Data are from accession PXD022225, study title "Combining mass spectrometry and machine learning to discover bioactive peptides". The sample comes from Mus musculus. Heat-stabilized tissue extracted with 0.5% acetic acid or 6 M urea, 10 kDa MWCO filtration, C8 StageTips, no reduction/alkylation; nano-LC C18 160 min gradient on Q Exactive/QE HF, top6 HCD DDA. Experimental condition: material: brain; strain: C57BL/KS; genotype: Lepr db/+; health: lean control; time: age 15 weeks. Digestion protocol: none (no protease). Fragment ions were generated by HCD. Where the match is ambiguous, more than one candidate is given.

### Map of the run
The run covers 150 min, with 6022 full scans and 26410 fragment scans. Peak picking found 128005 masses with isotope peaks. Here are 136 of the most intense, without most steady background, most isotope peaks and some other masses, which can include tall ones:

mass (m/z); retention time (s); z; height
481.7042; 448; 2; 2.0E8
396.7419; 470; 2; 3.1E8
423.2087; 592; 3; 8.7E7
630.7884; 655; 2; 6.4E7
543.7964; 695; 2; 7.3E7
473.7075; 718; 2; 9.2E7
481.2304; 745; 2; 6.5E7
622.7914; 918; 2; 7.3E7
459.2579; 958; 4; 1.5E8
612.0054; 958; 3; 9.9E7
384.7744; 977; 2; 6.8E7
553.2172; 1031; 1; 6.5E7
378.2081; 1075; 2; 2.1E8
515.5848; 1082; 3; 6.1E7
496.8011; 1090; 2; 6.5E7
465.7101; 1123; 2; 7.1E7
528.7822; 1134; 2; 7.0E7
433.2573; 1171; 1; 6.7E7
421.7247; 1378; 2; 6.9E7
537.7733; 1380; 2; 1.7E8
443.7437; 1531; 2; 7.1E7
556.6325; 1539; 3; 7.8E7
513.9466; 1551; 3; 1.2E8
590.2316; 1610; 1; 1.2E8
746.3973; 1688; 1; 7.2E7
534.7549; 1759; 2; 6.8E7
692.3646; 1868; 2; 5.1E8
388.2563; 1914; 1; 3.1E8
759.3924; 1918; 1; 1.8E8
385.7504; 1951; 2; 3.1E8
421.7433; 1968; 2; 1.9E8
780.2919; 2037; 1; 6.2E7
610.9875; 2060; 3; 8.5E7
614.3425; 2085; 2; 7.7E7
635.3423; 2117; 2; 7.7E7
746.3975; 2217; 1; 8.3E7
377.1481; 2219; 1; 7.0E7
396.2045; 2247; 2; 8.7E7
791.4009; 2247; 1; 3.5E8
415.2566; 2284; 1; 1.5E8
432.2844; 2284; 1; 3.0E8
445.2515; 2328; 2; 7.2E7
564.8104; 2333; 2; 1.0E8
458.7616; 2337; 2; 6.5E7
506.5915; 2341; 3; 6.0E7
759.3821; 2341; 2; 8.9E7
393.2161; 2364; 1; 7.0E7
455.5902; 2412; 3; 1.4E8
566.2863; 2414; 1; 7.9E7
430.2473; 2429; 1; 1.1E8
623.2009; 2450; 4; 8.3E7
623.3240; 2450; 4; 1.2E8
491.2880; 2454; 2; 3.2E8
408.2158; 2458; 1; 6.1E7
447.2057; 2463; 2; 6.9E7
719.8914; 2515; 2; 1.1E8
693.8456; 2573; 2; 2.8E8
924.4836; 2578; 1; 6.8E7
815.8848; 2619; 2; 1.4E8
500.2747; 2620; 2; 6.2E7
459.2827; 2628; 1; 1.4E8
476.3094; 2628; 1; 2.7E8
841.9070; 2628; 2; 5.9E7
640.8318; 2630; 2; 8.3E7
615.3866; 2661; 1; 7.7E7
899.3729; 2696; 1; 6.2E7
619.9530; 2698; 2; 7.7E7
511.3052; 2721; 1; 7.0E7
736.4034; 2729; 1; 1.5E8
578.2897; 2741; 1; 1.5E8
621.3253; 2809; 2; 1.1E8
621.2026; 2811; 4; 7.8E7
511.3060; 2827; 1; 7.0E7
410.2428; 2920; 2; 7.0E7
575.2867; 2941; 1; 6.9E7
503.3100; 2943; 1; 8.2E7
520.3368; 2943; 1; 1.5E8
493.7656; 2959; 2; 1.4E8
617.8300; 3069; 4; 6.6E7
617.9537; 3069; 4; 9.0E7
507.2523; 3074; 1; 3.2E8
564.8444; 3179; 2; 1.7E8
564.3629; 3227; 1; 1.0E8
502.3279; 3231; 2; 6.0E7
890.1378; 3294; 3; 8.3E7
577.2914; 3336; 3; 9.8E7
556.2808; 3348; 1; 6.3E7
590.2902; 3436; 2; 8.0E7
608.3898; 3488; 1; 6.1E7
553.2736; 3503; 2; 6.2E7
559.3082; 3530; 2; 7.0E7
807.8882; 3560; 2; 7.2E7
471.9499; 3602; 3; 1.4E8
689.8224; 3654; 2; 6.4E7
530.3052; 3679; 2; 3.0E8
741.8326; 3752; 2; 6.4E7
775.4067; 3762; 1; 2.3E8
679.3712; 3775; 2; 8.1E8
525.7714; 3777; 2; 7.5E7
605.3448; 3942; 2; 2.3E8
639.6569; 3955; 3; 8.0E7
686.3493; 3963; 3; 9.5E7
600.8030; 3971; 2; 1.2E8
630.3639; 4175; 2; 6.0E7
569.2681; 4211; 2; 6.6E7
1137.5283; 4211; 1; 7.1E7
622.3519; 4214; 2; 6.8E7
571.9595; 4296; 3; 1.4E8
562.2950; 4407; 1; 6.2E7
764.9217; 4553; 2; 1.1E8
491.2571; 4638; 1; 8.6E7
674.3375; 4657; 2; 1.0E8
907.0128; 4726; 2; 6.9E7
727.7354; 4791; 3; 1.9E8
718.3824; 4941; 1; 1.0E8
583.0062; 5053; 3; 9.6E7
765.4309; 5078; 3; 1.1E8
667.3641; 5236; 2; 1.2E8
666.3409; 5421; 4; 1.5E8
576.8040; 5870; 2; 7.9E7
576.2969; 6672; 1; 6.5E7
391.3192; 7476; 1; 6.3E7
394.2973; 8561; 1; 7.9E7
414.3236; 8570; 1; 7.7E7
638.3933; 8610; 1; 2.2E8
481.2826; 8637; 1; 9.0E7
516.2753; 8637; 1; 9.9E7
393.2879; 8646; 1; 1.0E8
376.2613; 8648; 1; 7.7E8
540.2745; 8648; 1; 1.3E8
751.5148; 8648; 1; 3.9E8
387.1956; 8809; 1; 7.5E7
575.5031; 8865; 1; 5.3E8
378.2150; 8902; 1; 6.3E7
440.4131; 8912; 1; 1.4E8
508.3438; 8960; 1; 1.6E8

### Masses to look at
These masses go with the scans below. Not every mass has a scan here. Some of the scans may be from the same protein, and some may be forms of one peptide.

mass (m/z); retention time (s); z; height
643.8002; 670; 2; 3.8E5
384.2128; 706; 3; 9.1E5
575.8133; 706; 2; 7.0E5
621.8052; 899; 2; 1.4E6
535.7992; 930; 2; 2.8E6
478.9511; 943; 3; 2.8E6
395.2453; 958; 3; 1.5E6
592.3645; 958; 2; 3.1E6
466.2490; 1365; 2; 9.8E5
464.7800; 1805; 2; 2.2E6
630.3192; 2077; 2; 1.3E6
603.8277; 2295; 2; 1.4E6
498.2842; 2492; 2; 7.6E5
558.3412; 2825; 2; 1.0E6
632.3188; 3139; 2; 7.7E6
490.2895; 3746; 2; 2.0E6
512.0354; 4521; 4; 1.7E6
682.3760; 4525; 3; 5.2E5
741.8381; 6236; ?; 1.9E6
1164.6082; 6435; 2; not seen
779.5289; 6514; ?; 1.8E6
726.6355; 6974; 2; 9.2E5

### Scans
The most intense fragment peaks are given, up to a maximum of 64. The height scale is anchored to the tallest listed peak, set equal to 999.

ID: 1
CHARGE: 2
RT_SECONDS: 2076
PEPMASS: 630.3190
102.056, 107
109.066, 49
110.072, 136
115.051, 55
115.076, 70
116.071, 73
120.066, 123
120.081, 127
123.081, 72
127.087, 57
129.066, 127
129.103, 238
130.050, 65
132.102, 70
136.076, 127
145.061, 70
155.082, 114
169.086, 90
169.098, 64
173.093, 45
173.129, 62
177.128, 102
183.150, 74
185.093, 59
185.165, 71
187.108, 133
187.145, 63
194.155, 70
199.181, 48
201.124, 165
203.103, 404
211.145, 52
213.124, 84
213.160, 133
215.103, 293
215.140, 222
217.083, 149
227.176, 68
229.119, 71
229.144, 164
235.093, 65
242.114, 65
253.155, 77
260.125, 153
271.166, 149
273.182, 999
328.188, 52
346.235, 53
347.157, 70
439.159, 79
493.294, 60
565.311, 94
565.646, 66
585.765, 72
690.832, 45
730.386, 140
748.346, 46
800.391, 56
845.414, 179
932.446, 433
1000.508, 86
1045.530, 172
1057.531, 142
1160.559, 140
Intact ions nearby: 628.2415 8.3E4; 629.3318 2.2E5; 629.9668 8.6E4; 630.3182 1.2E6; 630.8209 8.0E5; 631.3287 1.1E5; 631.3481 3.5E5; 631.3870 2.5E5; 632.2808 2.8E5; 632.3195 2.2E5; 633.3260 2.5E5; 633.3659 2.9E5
Likeliest peptide: VDLSDNRISGPS
Assignment confidence: 99%
Alternatives: none
From: Toll-like receptor 9 (Tlr9, Q9EQU3)
Ion assignments: 203.103 is y2 | 260.125 is y3 | 347.157 is y4 | 730.386 is y7 | 845.414 is y8 | 932.446 is y9 | 1045.530 is y10 | 1160.559 is y11 | 215.103 is b2 | 328.188 is b3 | 800.391 is b7 | 1000.508 is b9 | 1057.531 is b10 | 185.093 is y2-H2O | 242.114 is y3-H2O | 187.108 is a2

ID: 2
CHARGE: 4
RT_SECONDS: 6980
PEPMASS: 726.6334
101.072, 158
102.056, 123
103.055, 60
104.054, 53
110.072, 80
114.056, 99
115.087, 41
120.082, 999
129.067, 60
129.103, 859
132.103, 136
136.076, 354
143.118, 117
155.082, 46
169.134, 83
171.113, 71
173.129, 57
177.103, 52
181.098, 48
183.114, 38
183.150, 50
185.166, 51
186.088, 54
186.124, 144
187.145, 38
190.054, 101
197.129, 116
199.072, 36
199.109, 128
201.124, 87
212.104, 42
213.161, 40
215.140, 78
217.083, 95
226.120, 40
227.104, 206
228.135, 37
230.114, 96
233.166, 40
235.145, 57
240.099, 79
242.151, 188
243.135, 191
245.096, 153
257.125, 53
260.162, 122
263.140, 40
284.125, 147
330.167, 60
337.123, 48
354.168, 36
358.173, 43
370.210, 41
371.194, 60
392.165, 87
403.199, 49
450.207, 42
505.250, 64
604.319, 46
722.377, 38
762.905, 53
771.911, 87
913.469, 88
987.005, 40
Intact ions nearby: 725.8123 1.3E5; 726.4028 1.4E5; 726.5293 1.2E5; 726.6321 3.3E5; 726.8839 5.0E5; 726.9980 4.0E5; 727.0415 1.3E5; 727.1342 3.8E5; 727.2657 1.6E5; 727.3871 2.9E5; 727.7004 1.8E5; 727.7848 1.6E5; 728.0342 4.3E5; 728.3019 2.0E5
Likeliest peptide: no peptide assigned

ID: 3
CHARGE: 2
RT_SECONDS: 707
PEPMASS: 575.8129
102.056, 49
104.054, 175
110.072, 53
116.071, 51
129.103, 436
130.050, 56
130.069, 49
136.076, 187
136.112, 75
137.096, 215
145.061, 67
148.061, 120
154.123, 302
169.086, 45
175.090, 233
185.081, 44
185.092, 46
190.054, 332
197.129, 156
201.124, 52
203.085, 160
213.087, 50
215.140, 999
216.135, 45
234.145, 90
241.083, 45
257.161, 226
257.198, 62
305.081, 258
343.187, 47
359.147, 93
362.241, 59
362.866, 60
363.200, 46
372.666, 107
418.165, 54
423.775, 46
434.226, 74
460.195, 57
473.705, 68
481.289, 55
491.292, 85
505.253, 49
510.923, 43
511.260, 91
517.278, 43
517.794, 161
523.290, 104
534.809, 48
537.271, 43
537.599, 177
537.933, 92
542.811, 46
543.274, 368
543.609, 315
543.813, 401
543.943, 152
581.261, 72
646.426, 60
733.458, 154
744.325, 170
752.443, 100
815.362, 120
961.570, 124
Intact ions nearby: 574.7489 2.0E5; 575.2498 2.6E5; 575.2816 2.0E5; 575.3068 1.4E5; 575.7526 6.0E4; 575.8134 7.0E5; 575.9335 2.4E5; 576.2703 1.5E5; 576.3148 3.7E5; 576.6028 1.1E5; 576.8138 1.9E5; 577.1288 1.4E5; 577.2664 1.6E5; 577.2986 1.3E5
Likeliest peptide: [Acetyl]-M[Oxidation]DLSGVKKKS
Assignment confidence: 99%
Alternatives: none
From: RNA-binding protein with serine-rich domain 1 (Rnps1, Q99M28)
Ion assignments: 234.145 is y2 | 362.241 is y3 | 646.426 is y6 | 733.458 is y7 | 423.775 is y8++ | 961.570 is y9 | 481.289 is y9++ | 190.054 is b1 | 305.081 is b2 | 418.165 is b3 | 523.290 is b9++ | 216.135 is y2-H2O | 241.083 is b2-CH4SO | 543.813 is precursor-CH4SO++ | 104.054 is immonium M

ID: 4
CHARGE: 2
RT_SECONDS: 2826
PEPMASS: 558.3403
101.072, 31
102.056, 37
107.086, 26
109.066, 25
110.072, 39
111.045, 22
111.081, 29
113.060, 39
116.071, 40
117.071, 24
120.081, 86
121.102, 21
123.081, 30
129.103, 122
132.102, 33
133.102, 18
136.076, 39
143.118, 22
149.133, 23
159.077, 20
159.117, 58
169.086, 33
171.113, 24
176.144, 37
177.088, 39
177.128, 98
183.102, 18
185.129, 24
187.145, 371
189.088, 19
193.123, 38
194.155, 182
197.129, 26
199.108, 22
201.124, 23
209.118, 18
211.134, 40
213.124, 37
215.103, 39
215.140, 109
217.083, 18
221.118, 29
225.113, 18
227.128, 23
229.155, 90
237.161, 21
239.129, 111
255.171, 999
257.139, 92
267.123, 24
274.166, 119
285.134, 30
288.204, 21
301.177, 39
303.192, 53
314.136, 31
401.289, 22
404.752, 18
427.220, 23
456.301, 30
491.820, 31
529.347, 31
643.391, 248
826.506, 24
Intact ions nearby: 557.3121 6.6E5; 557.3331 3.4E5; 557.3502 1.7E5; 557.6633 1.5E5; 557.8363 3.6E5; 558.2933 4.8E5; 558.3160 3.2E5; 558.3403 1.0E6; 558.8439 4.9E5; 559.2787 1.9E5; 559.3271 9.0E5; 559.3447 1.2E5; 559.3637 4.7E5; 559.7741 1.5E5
Likeliest peptide: [Acetyl]-ATLKEKLIAS
Assignment confidence: 90%
Alternatives: none
From: L-lactate dehydrogenase B chain (Ldhb, P16125)
Ion assignments: 177.088 is y2 | 215.103 is b2 | 826.506 is b7 | 159.077 is y2-H2O | 404.752 is b7-H2O++ | 102.056 is immonium E

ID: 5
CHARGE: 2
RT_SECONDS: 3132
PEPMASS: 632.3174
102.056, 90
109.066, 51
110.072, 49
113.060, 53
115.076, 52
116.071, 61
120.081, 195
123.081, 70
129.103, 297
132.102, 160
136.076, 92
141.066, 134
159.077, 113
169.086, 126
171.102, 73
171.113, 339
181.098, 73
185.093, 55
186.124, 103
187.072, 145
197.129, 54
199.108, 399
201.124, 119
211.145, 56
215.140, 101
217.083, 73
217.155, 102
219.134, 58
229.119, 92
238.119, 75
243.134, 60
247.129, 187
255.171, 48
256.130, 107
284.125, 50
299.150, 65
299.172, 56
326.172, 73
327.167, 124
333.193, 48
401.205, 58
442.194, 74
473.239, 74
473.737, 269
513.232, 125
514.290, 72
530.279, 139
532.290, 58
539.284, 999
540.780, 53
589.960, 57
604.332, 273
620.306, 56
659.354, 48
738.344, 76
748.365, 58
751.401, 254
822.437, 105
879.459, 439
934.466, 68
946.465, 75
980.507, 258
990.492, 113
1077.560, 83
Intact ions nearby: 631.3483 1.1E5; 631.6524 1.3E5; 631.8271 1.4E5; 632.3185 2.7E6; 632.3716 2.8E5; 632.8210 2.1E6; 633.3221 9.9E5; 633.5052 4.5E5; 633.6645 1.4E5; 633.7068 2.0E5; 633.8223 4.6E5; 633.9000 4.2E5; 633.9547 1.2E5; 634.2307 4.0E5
Likeliest peptide: ADPTGAFGKATDL
Assignment confidence: 98%
Alternatives: none
From: Peroxiredoxin-5, mitochondrial (Prdx5, P99029)
Ion assignments: 132.102 is y1 | 247.129 is y2 | 604.332 is y6 | 751.401 is y7 | 822.437 is y8 | 879.459 is y9 | 980.507 is y10 | 1077.560 is y11 | 539.284 is y11++ | 187.072 is b2 | 284.125 is b3 | 442.194 is b5 | 513.232 is b6 | 229.119 is y2-H2O | 401.205 is y4-H2O | 530.279 is y5-NH3 | 159.077 is a2 | 256.130 is a3 | 171.113 is internal PT-CO | 181.098 is internal PT-H2O | 186.124 is internal GK | 199.108 is internal PT | 217.083 is internal TD | 327.167 is internal PTGA | 333.193 is internal FGK | 120.081 is immonium F

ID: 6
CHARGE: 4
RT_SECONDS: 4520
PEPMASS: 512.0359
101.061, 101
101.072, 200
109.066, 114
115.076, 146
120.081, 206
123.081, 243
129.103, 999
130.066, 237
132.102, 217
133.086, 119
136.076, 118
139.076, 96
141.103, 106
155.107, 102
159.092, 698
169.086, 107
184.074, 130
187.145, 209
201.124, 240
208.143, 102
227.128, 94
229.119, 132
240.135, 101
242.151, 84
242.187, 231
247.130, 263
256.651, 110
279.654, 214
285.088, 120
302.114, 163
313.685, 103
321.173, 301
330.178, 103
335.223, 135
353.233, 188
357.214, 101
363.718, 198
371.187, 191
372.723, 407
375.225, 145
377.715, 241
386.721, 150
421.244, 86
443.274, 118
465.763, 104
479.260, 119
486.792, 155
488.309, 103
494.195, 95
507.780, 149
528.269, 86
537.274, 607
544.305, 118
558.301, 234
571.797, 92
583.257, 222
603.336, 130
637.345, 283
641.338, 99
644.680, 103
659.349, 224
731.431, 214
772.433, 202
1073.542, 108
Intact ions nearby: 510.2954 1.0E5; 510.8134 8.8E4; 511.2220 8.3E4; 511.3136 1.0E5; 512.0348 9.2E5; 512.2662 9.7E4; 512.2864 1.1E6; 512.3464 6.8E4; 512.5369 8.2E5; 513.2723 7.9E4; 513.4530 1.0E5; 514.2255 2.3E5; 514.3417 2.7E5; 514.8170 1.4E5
Likeliest peptide: RKSADTLWDIQKDLKDL
Assignment confidence: 99%
Alternatives: none
From: L-lactate dehydrogenase B chain (Ldhb, P16125)
Ion assignments: 132.102 is y1 | 247.130 is y2 | 375.225 is y3 | 488.309 is y4 | 603.336 is y5 | 731.431 is y6 | 486.792 is y8++ | 544.305 is y9++ | 637.345 is y10++ | 443.274 is b4 | 558.301 is b5 | 279.654 is b5++ | 659.349 is b6 | 330.178 is b6++ | 772.433 is b7 | 386.721 is b7++ | 1073.542 is b9 | 537.274 is b9++ | 229.119 is y2-H2O | 357.214 is y3-H2O | 421.244 is y7-H2O++ | 641.338 is b6-H2O | 321.173 is b6-H2O++ | 377.715 is b7-H2O++ | 528.269 is b9-H2O++ | 507.780 is precursor-NH3++++ | 242.151 is internal IQ | 242.187 is internal LK | 302.114 is internal WD | 101.072 is immonium Q | 159.092 is immonium W

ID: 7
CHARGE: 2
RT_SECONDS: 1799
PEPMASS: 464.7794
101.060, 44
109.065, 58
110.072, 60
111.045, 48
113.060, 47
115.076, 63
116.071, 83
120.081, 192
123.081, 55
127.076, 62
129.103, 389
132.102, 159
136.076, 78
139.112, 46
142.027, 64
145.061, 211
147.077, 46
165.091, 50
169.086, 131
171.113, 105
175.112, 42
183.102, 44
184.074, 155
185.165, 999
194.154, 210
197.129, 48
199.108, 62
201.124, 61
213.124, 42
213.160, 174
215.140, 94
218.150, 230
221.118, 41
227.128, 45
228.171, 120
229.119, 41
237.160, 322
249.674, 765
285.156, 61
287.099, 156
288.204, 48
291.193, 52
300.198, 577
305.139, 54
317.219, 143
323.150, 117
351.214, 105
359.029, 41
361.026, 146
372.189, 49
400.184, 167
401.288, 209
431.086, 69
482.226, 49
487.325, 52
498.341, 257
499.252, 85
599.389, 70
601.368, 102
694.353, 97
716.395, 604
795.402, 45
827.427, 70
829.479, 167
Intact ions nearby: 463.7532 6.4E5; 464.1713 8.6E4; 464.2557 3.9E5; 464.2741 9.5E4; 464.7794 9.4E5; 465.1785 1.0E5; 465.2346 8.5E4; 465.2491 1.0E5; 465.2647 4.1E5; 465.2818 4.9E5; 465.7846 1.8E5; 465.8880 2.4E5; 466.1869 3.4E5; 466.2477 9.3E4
Likeliest peptide: VIDNGIVKA
Assignment confidence: 99%
Alternatives: none
From: Peroxiredoxin-5, mitochondrial (Prdx5, P99029)
Ion assignments: 218.150 is y2 | 317.219 is y3 | 487.325 is y5 | 601.368 is y6 | 716.395 is y7 | 829.479 is y8 | 213.160 is b2 | 499.252 is b5 | 201.124 is y2-NH3 | 482.226 is b5-NH3 | 185.165 is a2 | 285.156 is internal NGI | 287.099 is internal DNG | 400.184 is internal IDNG

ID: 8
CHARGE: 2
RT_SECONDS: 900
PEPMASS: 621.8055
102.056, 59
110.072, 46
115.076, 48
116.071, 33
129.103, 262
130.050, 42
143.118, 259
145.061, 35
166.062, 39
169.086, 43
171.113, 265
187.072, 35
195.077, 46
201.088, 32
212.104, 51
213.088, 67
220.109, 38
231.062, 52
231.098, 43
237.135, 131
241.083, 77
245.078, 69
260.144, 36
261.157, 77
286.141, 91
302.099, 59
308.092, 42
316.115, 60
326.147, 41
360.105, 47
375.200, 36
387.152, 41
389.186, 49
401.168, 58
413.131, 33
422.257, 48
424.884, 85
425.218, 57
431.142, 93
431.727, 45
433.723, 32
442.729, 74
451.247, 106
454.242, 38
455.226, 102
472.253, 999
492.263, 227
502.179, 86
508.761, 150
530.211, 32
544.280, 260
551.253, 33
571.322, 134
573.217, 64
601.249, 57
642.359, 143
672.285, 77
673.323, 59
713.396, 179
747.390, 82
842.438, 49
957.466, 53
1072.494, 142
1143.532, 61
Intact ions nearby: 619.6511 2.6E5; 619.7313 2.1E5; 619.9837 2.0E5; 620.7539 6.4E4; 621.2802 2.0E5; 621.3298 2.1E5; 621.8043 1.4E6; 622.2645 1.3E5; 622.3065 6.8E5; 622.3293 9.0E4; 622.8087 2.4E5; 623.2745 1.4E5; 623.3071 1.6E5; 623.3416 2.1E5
Likeliest peptide: VADDEAAVPNNK
Assignment confidence: 99%
Alternatives: none
From: L-lactate dehydrogenase B chain (Ldhb, P16125)
Ion assignments: 261.157 is y2 | 375.200 is y3 | 472.253 is y4 | 571.322 is y5 | 642.359 is y6 | 713.396 is y7 | 842.438 is y8 | 957.466 is y9 | 1072.494 is y10 | 1143.532 is y11 | 171.113 is b2 | 286.141 is b3 | 401.168 is b4 | 530.211 is b5 | 601.249 is b6 | 672.285 is b7 | 129.103 is y1-H2O | 454.242 is y4-H2O | 455.226 is y4-NH3 | 143.118 is a2 | 187.072 is internal AD | 201.088 is internal EA | 212.104 is internal PN | 231.062 is internal DD | 245.078 is internal DE | 302.099 is internal ADD | 316.115 is internal DEA | 326.147 is internal PNN | 360.105 is internal DDE | 387.152 is internal DEAA | 425.218 is internal VPNN | 431.142 is internal ADDE | 102.056 is immonium E

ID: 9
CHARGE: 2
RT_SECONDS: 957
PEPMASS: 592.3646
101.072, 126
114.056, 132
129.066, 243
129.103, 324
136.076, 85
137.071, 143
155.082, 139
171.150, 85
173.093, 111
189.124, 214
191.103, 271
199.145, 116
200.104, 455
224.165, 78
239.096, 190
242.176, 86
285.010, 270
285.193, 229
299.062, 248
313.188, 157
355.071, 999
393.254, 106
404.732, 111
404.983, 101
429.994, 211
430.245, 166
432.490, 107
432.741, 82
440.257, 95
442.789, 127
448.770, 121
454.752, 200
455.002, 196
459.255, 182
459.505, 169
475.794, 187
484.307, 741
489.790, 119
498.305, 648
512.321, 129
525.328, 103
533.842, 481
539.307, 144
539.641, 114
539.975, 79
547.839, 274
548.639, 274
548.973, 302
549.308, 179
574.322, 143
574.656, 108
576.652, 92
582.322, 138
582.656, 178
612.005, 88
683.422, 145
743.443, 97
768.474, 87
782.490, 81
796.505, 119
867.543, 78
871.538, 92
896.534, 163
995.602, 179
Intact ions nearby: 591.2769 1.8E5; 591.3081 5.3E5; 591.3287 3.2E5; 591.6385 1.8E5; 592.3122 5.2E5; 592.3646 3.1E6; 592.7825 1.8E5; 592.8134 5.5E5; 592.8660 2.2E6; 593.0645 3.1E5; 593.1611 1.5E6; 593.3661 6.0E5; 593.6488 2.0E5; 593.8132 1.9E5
Likeliest peptide: AGALKAKGAQVVA
Assignment confidence: 99%
Alternatives: none
From: Peroxiredoxin-5, mitochondrial (Prdx5, P99029)
Ion assignments: 189.124 is y2 | 743.443 is y8 | 871.538 is y9 | 129.066 is b2 | 200.104 is b3 | 313.188 is b4 | 512.321 is b6 | 768.474 is b9 | 896.534 is b10 | 448.770 is b10++ | 995.602 is b11 | 498.305 is b11++ | 547.839 is b12++ | 440.257 is b10-NH3++ | 489.790 is b11-NH3++ | 101.072 is a2 | 285.193 is a4

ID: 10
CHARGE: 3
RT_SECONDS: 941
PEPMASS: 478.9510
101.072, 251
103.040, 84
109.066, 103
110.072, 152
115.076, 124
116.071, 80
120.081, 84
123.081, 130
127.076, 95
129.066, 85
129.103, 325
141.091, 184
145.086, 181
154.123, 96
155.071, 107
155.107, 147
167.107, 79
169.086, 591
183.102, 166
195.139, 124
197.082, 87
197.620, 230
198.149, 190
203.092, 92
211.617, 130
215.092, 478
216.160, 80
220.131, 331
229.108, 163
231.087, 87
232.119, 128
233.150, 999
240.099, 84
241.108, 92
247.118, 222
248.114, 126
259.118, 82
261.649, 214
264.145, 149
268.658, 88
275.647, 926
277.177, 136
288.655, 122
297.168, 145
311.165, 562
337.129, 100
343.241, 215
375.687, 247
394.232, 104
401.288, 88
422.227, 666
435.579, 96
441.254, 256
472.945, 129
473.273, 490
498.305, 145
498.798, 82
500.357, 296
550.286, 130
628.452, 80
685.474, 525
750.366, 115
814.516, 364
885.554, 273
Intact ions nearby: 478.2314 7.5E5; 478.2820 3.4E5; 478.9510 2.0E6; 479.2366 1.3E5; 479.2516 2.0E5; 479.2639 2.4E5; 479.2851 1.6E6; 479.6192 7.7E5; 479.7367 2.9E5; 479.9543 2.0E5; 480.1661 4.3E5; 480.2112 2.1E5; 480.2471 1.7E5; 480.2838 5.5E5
Likeliest peptide: GRAHQAEGKVRLL
Assignment confidence: 99%
Alternatives: none
From: Peroxiredoxin-5, mitochondrial (Prdx5, P99029)
Ion assignments: 401.288 is y3 | 500.357 is y4 | 628.452 is y5 | 685.474 is y6 | 343.241 is y6++ | 814.516 is y7 | 885.554 is y8 | 422.227 is b4 | 211.617 is b4++ | 550.286 is b5 | 275.647 is b5++ | 311.165 is b6++ | 750.366 is b7 | 375.687 is b7++ | 498.305 is y9-H2O++ | 498.798 is y9-NH3++ | 394.232 is a4 | 472.945 is precursor-H2O+++ | 473.273 is precursor-NH3+++ | 101.072 is immonium Q | 110.072 is immonium H

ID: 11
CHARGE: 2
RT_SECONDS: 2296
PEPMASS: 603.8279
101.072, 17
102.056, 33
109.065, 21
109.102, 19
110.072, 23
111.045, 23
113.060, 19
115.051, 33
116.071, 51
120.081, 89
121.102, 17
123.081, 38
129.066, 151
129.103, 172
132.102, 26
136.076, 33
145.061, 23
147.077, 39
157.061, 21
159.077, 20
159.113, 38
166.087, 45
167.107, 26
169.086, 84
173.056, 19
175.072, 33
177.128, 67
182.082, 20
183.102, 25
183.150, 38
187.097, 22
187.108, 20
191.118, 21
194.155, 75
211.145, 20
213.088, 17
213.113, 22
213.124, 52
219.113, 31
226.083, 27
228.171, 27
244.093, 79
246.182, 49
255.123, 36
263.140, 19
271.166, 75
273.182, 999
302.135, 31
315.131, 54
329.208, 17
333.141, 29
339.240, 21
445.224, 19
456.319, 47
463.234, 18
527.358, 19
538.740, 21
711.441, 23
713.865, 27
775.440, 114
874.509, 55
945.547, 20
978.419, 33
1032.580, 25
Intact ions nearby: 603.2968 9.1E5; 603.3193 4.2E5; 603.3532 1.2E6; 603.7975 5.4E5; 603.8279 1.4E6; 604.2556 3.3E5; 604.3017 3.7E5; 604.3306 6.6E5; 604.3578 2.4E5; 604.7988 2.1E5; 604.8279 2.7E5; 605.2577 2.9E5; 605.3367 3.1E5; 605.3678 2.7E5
Likeliest peptide: SSSAVTM[Oxidation]APIKV
Assignment confidence: 99%
Alternatives: none
From: Peroxiredoxin-5, mitochondrial (Prdx5, P99029)
Ion assignments: 246.182 is y2 | 456.319 is y4 | 527.358 is y5 | 775.440 is y7 | 874.509 is y8 | 945.547 is y9 | 1032.580 is y10 | 175.072 is b2 | 333.141 is b4 | 228.171 is y2-H2O | 711.441 is y7-CH4SO | 157.061 is b2-H2O | 244.093 is b3-H2O | 315.131 is b4-H2O | 147.077 is a2

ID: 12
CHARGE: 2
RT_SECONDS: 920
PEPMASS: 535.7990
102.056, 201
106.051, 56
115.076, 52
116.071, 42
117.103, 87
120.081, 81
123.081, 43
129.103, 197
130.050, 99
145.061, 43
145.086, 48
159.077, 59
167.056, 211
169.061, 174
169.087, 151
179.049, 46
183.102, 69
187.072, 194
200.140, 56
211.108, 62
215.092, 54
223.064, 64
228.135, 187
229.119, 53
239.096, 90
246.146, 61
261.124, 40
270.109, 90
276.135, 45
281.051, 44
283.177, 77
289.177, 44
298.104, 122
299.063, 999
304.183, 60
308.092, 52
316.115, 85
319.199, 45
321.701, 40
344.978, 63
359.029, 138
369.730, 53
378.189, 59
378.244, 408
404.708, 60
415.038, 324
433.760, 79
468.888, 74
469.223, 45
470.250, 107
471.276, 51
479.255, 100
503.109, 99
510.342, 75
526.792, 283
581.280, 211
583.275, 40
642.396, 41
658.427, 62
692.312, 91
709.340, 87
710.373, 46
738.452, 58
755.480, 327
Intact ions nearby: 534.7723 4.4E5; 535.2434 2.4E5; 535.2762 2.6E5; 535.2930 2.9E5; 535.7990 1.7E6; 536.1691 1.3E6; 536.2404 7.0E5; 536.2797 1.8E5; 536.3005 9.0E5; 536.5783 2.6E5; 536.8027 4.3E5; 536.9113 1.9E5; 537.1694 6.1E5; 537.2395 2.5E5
Likeliest peptide: EGEPGKKVNL
Assignment confidence: 99%
Alternatives: none
From: Peroxiredoxin-5, mitochondrial (Prdx5, P99029)
Ion assignments: 246.146 is y2 | 658.427 is y6 | 755.480 is y7 | 378.244 is y7++ | 471.276 is y9++ | 187.072 is b2 | 316.115 is b3 | 470.250 is b9++ | 228.135 is y2-H2O | 229.119 is y2-NH3 | 738.452 is y7-NH3 | 369.730 is y7-NH3++ | 433.760 is y8-H2O++ | 169.061 is b2-H2O | 298.104 is b3-H2O | 102.056 is a1 | 159.077 is a2 | 526.792 is precursor-H2O++ | 283.177 is internal PGK | 510.342 is internal PGKKV

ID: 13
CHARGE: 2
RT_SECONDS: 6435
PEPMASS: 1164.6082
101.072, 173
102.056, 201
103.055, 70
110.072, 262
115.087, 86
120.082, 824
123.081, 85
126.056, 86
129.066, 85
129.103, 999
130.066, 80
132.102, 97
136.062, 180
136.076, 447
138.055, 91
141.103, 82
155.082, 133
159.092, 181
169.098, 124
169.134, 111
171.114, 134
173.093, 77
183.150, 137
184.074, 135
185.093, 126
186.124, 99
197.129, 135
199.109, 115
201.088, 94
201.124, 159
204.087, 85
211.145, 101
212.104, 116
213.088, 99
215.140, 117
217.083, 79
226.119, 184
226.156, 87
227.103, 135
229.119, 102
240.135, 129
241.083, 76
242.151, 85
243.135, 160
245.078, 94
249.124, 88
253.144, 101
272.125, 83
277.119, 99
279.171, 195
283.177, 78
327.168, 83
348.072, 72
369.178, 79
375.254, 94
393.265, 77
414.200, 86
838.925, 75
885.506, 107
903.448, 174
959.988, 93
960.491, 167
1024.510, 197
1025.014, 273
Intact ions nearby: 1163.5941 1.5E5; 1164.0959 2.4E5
Likeliest peptide: unidentified

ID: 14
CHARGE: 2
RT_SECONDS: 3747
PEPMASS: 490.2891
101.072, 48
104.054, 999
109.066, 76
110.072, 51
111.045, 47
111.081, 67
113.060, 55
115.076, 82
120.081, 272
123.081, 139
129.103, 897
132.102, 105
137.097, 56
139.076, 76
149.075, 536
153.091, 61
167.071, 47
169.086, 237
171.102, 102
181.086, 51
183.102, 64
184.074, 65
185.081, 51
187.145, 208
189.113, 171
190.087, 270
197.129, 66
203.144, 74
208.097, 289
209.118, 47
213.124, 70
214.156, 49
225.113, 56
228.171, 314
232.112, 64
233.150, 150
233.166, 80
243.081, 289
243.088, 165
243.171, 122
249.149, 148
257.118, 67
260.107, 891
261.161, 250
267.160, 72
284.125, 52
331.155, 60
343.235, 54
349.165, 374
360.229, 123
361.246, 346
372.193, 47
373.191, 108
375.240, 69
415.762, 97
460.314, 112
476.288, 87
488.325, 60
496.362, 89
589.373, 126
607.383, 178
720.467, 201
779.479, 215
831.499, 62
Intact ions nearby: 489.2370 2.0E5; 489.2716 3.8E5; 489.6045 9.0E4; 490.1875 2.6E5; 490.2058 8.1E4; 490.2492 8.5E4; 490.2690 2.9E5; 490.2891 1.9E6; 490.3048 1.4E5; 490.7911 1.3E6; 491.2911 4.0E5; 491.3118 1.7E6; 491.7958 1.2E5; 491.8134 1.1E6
Likeliest peptide: MQIFVKTL
Assignment confidence: 99%
Alternatives: none
From: Ubiquitin-ribosomal protein eS31 fusion protein (Rps27a, P62983) (or a close relative)
Ion assignments: 132.102 is y1 | 233.150 is y2 | 361.246 is y3 | 460.314 is y4 | 607.383 is y5 | 720.467 is y6 | 260.107 is b2 | 373.191 is b3 | 343.235 is y3-H2O | 589.373 is y5-H2O | 831.499 is y7-NH3 | 415.762 is y7-H2O++ | 243.081 is b2-NH3 | 232.112 is a2 | 360.229 is internal IFV | 375.240 is internal FVK | 476.288 is internal FVKT | 488.325 is internal IFVK | 101.072 is immonium Q | 104.054 is immonium M | 120.081 is immonium F

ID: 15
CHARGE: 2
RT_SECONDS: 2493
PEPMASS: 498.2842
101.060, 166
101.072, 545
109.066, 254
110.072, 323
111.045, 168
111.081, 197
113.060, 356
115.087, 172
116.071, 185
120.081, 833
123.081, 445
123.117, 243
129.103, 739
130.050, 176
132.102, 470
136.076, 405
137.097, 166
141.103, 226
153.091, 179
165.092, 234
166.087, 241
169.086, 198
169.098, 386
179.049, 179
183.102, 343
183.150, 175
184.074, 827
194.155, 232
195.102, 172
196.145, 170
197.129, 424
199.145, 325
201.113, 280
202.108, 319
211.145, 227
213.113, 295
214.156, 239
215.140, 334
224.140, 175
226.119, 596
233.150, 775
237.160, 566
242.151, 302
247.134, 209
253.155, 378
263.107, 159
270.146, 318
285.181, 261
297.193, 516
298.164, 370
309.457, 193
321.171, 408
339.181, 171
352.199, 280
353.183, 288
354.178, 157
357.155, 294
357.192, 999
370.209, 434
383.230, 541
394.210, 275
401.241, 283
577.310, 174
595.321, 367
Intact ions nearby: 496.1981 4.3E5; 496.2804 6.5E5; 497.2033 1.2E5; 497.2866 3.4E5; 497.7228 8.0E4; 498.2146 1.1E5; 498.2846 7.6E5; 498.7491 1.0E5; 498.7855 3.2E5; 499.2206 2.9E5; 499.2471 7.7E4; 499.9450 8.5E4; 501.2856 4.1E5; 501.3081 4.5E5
Likeliest peptide: QLQPQPATL
Assignment confidence: 99%
Alternatives: none
From: Numb-like protein (Numbl, O08919)
Ion assignments: 132.102 is y1 | 233.150 is y2 | 401.241 is y4 | 242.151 is b2 | 370.209 is b3 | 595.321 is b5 | 215.140 is y2-H2O | 383.230 is y4-H2O | 224.140 is b2-H2O | 352.199 is b3-H2O | 353.183 is b3-NH3 | 577.310 is b5-H2O | 101.072 is a1 | 214.156 is a2 | 270.146 is internal PAT | 354.178 is internal QPQ | 394.210 is internal PQPA

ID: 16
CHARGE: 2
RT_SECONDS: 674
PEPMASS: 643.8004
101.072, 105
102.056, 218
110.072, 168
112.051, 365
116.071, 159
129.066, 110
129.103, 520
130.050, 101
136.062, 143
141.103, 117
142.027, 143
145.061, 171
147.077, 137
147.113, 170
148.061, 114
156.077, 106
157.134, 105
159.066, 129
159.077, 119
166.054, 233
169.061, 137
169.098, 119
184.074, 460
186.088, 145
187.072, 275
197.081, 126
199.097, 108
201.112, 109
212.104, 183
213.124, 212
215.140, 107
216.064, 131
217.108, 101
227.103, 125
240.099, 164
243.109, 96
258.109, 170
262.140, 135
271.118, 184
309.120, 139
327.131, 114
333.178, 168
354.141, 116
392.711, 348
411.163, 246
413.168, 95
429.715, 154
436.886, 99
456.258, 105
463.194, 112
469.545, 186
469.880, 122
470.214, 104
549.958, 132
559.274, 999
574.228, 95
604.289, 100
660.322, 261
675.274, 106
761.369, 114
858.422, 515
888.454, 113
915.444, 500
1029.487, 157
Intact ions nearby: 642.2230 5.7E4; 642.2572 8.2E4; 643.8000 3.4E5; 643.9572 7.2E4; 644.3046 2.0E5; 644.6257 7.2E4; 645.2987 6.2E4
Likeliest peptide: EGANGPTTPEADK
Assignment confidence: 99%
Alternatives: none
From: Glutamate dehydrogenase 1, mitochondrial (Glud1, P26443)
Ion assignments: 147.113 is y1 | 262.140 is y2 | 333.178 is y3 | 559.274 is y5 | 660.322 is y6 | 761.369 is y7 | 858.422 is y8 | 429.715 is y8++ | 915.444 is y9 | 1029.487 is y10 | 187.072 is b2 | 258.109 is b3 | 129.103 is y1-H2O | 169.061 is b2-H2O | 240.099 is b3-H2O | 354.141 is b4-H2O | 411.163 is b5-H2O | 102.056 is a1 | 159.077 is a2 | 243.109 is internal GAN | 413.168 is internal PEAD

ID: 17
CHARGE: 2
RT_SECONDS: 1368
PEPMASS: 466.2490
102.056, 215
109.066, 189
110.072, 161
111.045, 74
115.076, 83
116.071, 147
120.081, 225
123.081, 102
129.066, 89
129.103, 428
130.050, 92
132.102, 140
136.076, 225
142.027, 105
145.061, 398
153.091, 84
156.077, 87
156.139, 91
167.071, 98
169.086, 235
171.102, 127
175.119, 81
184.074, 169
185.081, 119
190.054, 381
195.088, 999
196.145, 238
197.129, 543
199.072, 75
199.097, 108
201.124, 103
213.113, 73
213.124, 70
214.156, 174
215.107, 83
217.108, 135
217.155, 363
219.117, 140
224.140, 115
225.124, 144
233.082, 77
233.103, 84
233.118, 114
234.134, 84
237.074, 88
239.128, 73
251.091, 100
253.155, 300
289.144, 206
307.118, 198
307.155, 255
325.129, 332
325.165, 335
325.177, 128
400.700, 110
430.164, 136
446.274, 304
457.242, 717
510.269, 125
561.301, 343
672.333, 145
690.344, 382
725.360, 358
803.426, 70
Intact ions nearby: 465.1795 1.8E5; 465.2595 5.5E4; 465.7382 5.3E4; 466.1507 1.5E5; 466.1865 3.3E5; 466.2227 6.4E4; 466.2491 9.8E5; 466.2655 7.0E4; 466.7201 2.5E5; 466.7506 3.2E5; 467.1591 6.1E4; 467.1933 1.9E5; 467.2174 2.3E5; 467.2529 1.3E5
Likeliest peptide: QLEDGRTL
Assignment confidence: 95%
Alternatives: none
From: Ubiquitin-ribosomal protein eS31 fusion protein (Rps27a, P62983) (or a close relative)
Ion assignments: 132.102 is y1 | 446.274 is y4 | 561.301 is y5 | 690.344 is y6 | 803.426 is y7 | 400.700 is b7++ | 672.333 is y6-H2O | 224.140 is b2-H2O | 225.124 is b2-NH3 | 214.156 is a2 | 457.242 is precursor-H2O++ | 102.056 is immonium E

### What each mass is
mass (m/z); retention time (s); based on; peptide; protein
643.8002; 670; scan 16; EGANGPTTPEADK; Glud1
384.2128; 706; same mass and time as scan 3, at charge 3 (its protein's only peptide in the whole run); [Acetyl]-M[Oxidation]DLSGVKKKS; Rnps1 (rests on one peptide)
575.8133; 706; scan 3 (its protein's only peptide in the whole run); [Acetyl]-M[Oxidation]DLSGVKKKS; Rnps1 (rests on one peptide)
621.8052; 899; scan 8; VADDEAAVPNNK; Ldhb
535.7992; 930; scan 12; EGEPGKKVNL; Prdx5
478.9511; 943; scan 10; GRAHQAEGKVRLL; Prdx5
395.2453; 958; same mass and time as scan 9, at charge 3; AGALKAKGAQVVA; Prdx5
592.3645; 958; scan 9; AGALKAKGAQVVA; Prdx5
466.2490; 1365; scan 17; QLEDGRTL; Rps27a (or a close relative)
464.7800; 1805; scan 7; VIDNGIVKA; Prdx5
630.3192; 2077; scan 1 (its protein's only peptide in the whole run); VDLSDNRISGPS; Tlr9 (rests on one peptide)
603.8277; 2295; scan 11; SSSAVTM[Oxidation]APIKV; Prdx5
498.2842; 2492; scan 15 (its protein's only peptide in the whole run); QLQPQPATL; Numbl (rests on one peptide)
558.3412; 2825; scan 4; [Acetyl]-ATLKEKLIAS; Ldhb
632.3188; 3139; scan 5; ADPTGAFGKATDL; Prdx5
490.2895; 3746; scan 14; MQIFVKTL; Rps27a (or a close relative)
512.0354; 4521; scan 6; RKSADTLWDIQKDLKDL; Ldhb
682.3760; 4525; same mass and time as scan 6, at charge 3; RKSADTLWDIQKDLKDL; Ldhb
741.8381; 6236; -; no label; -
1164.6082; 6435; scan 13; no label; -
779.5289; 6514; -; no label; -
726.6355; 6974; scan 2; no label; -

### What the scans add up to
- Scans 4, 6 and 8: 3 peptides of L-lactate dehydrogenase B chain (Ldhb, P16125). These scans cover residues 2-23 and 318-334 of its 334 residues.
- Scans 5, 7, 9, 10, 11 and 12: 6 peptides of Peroxiredoxin-5, mitochondrial (Prdx5, P99029). These scans cover residues 43-54, 65-74, 108-120, 134-159 and 180-188 of its 210 residues.
- Scans 14 and 17: 2 peptides of Ubiquitin-ribosomal protein eS31 fusion protein (Rps27a, P62983). These scans cover residues 1-8 and 49-56 of its 156 residues. Each could also come from a close relative.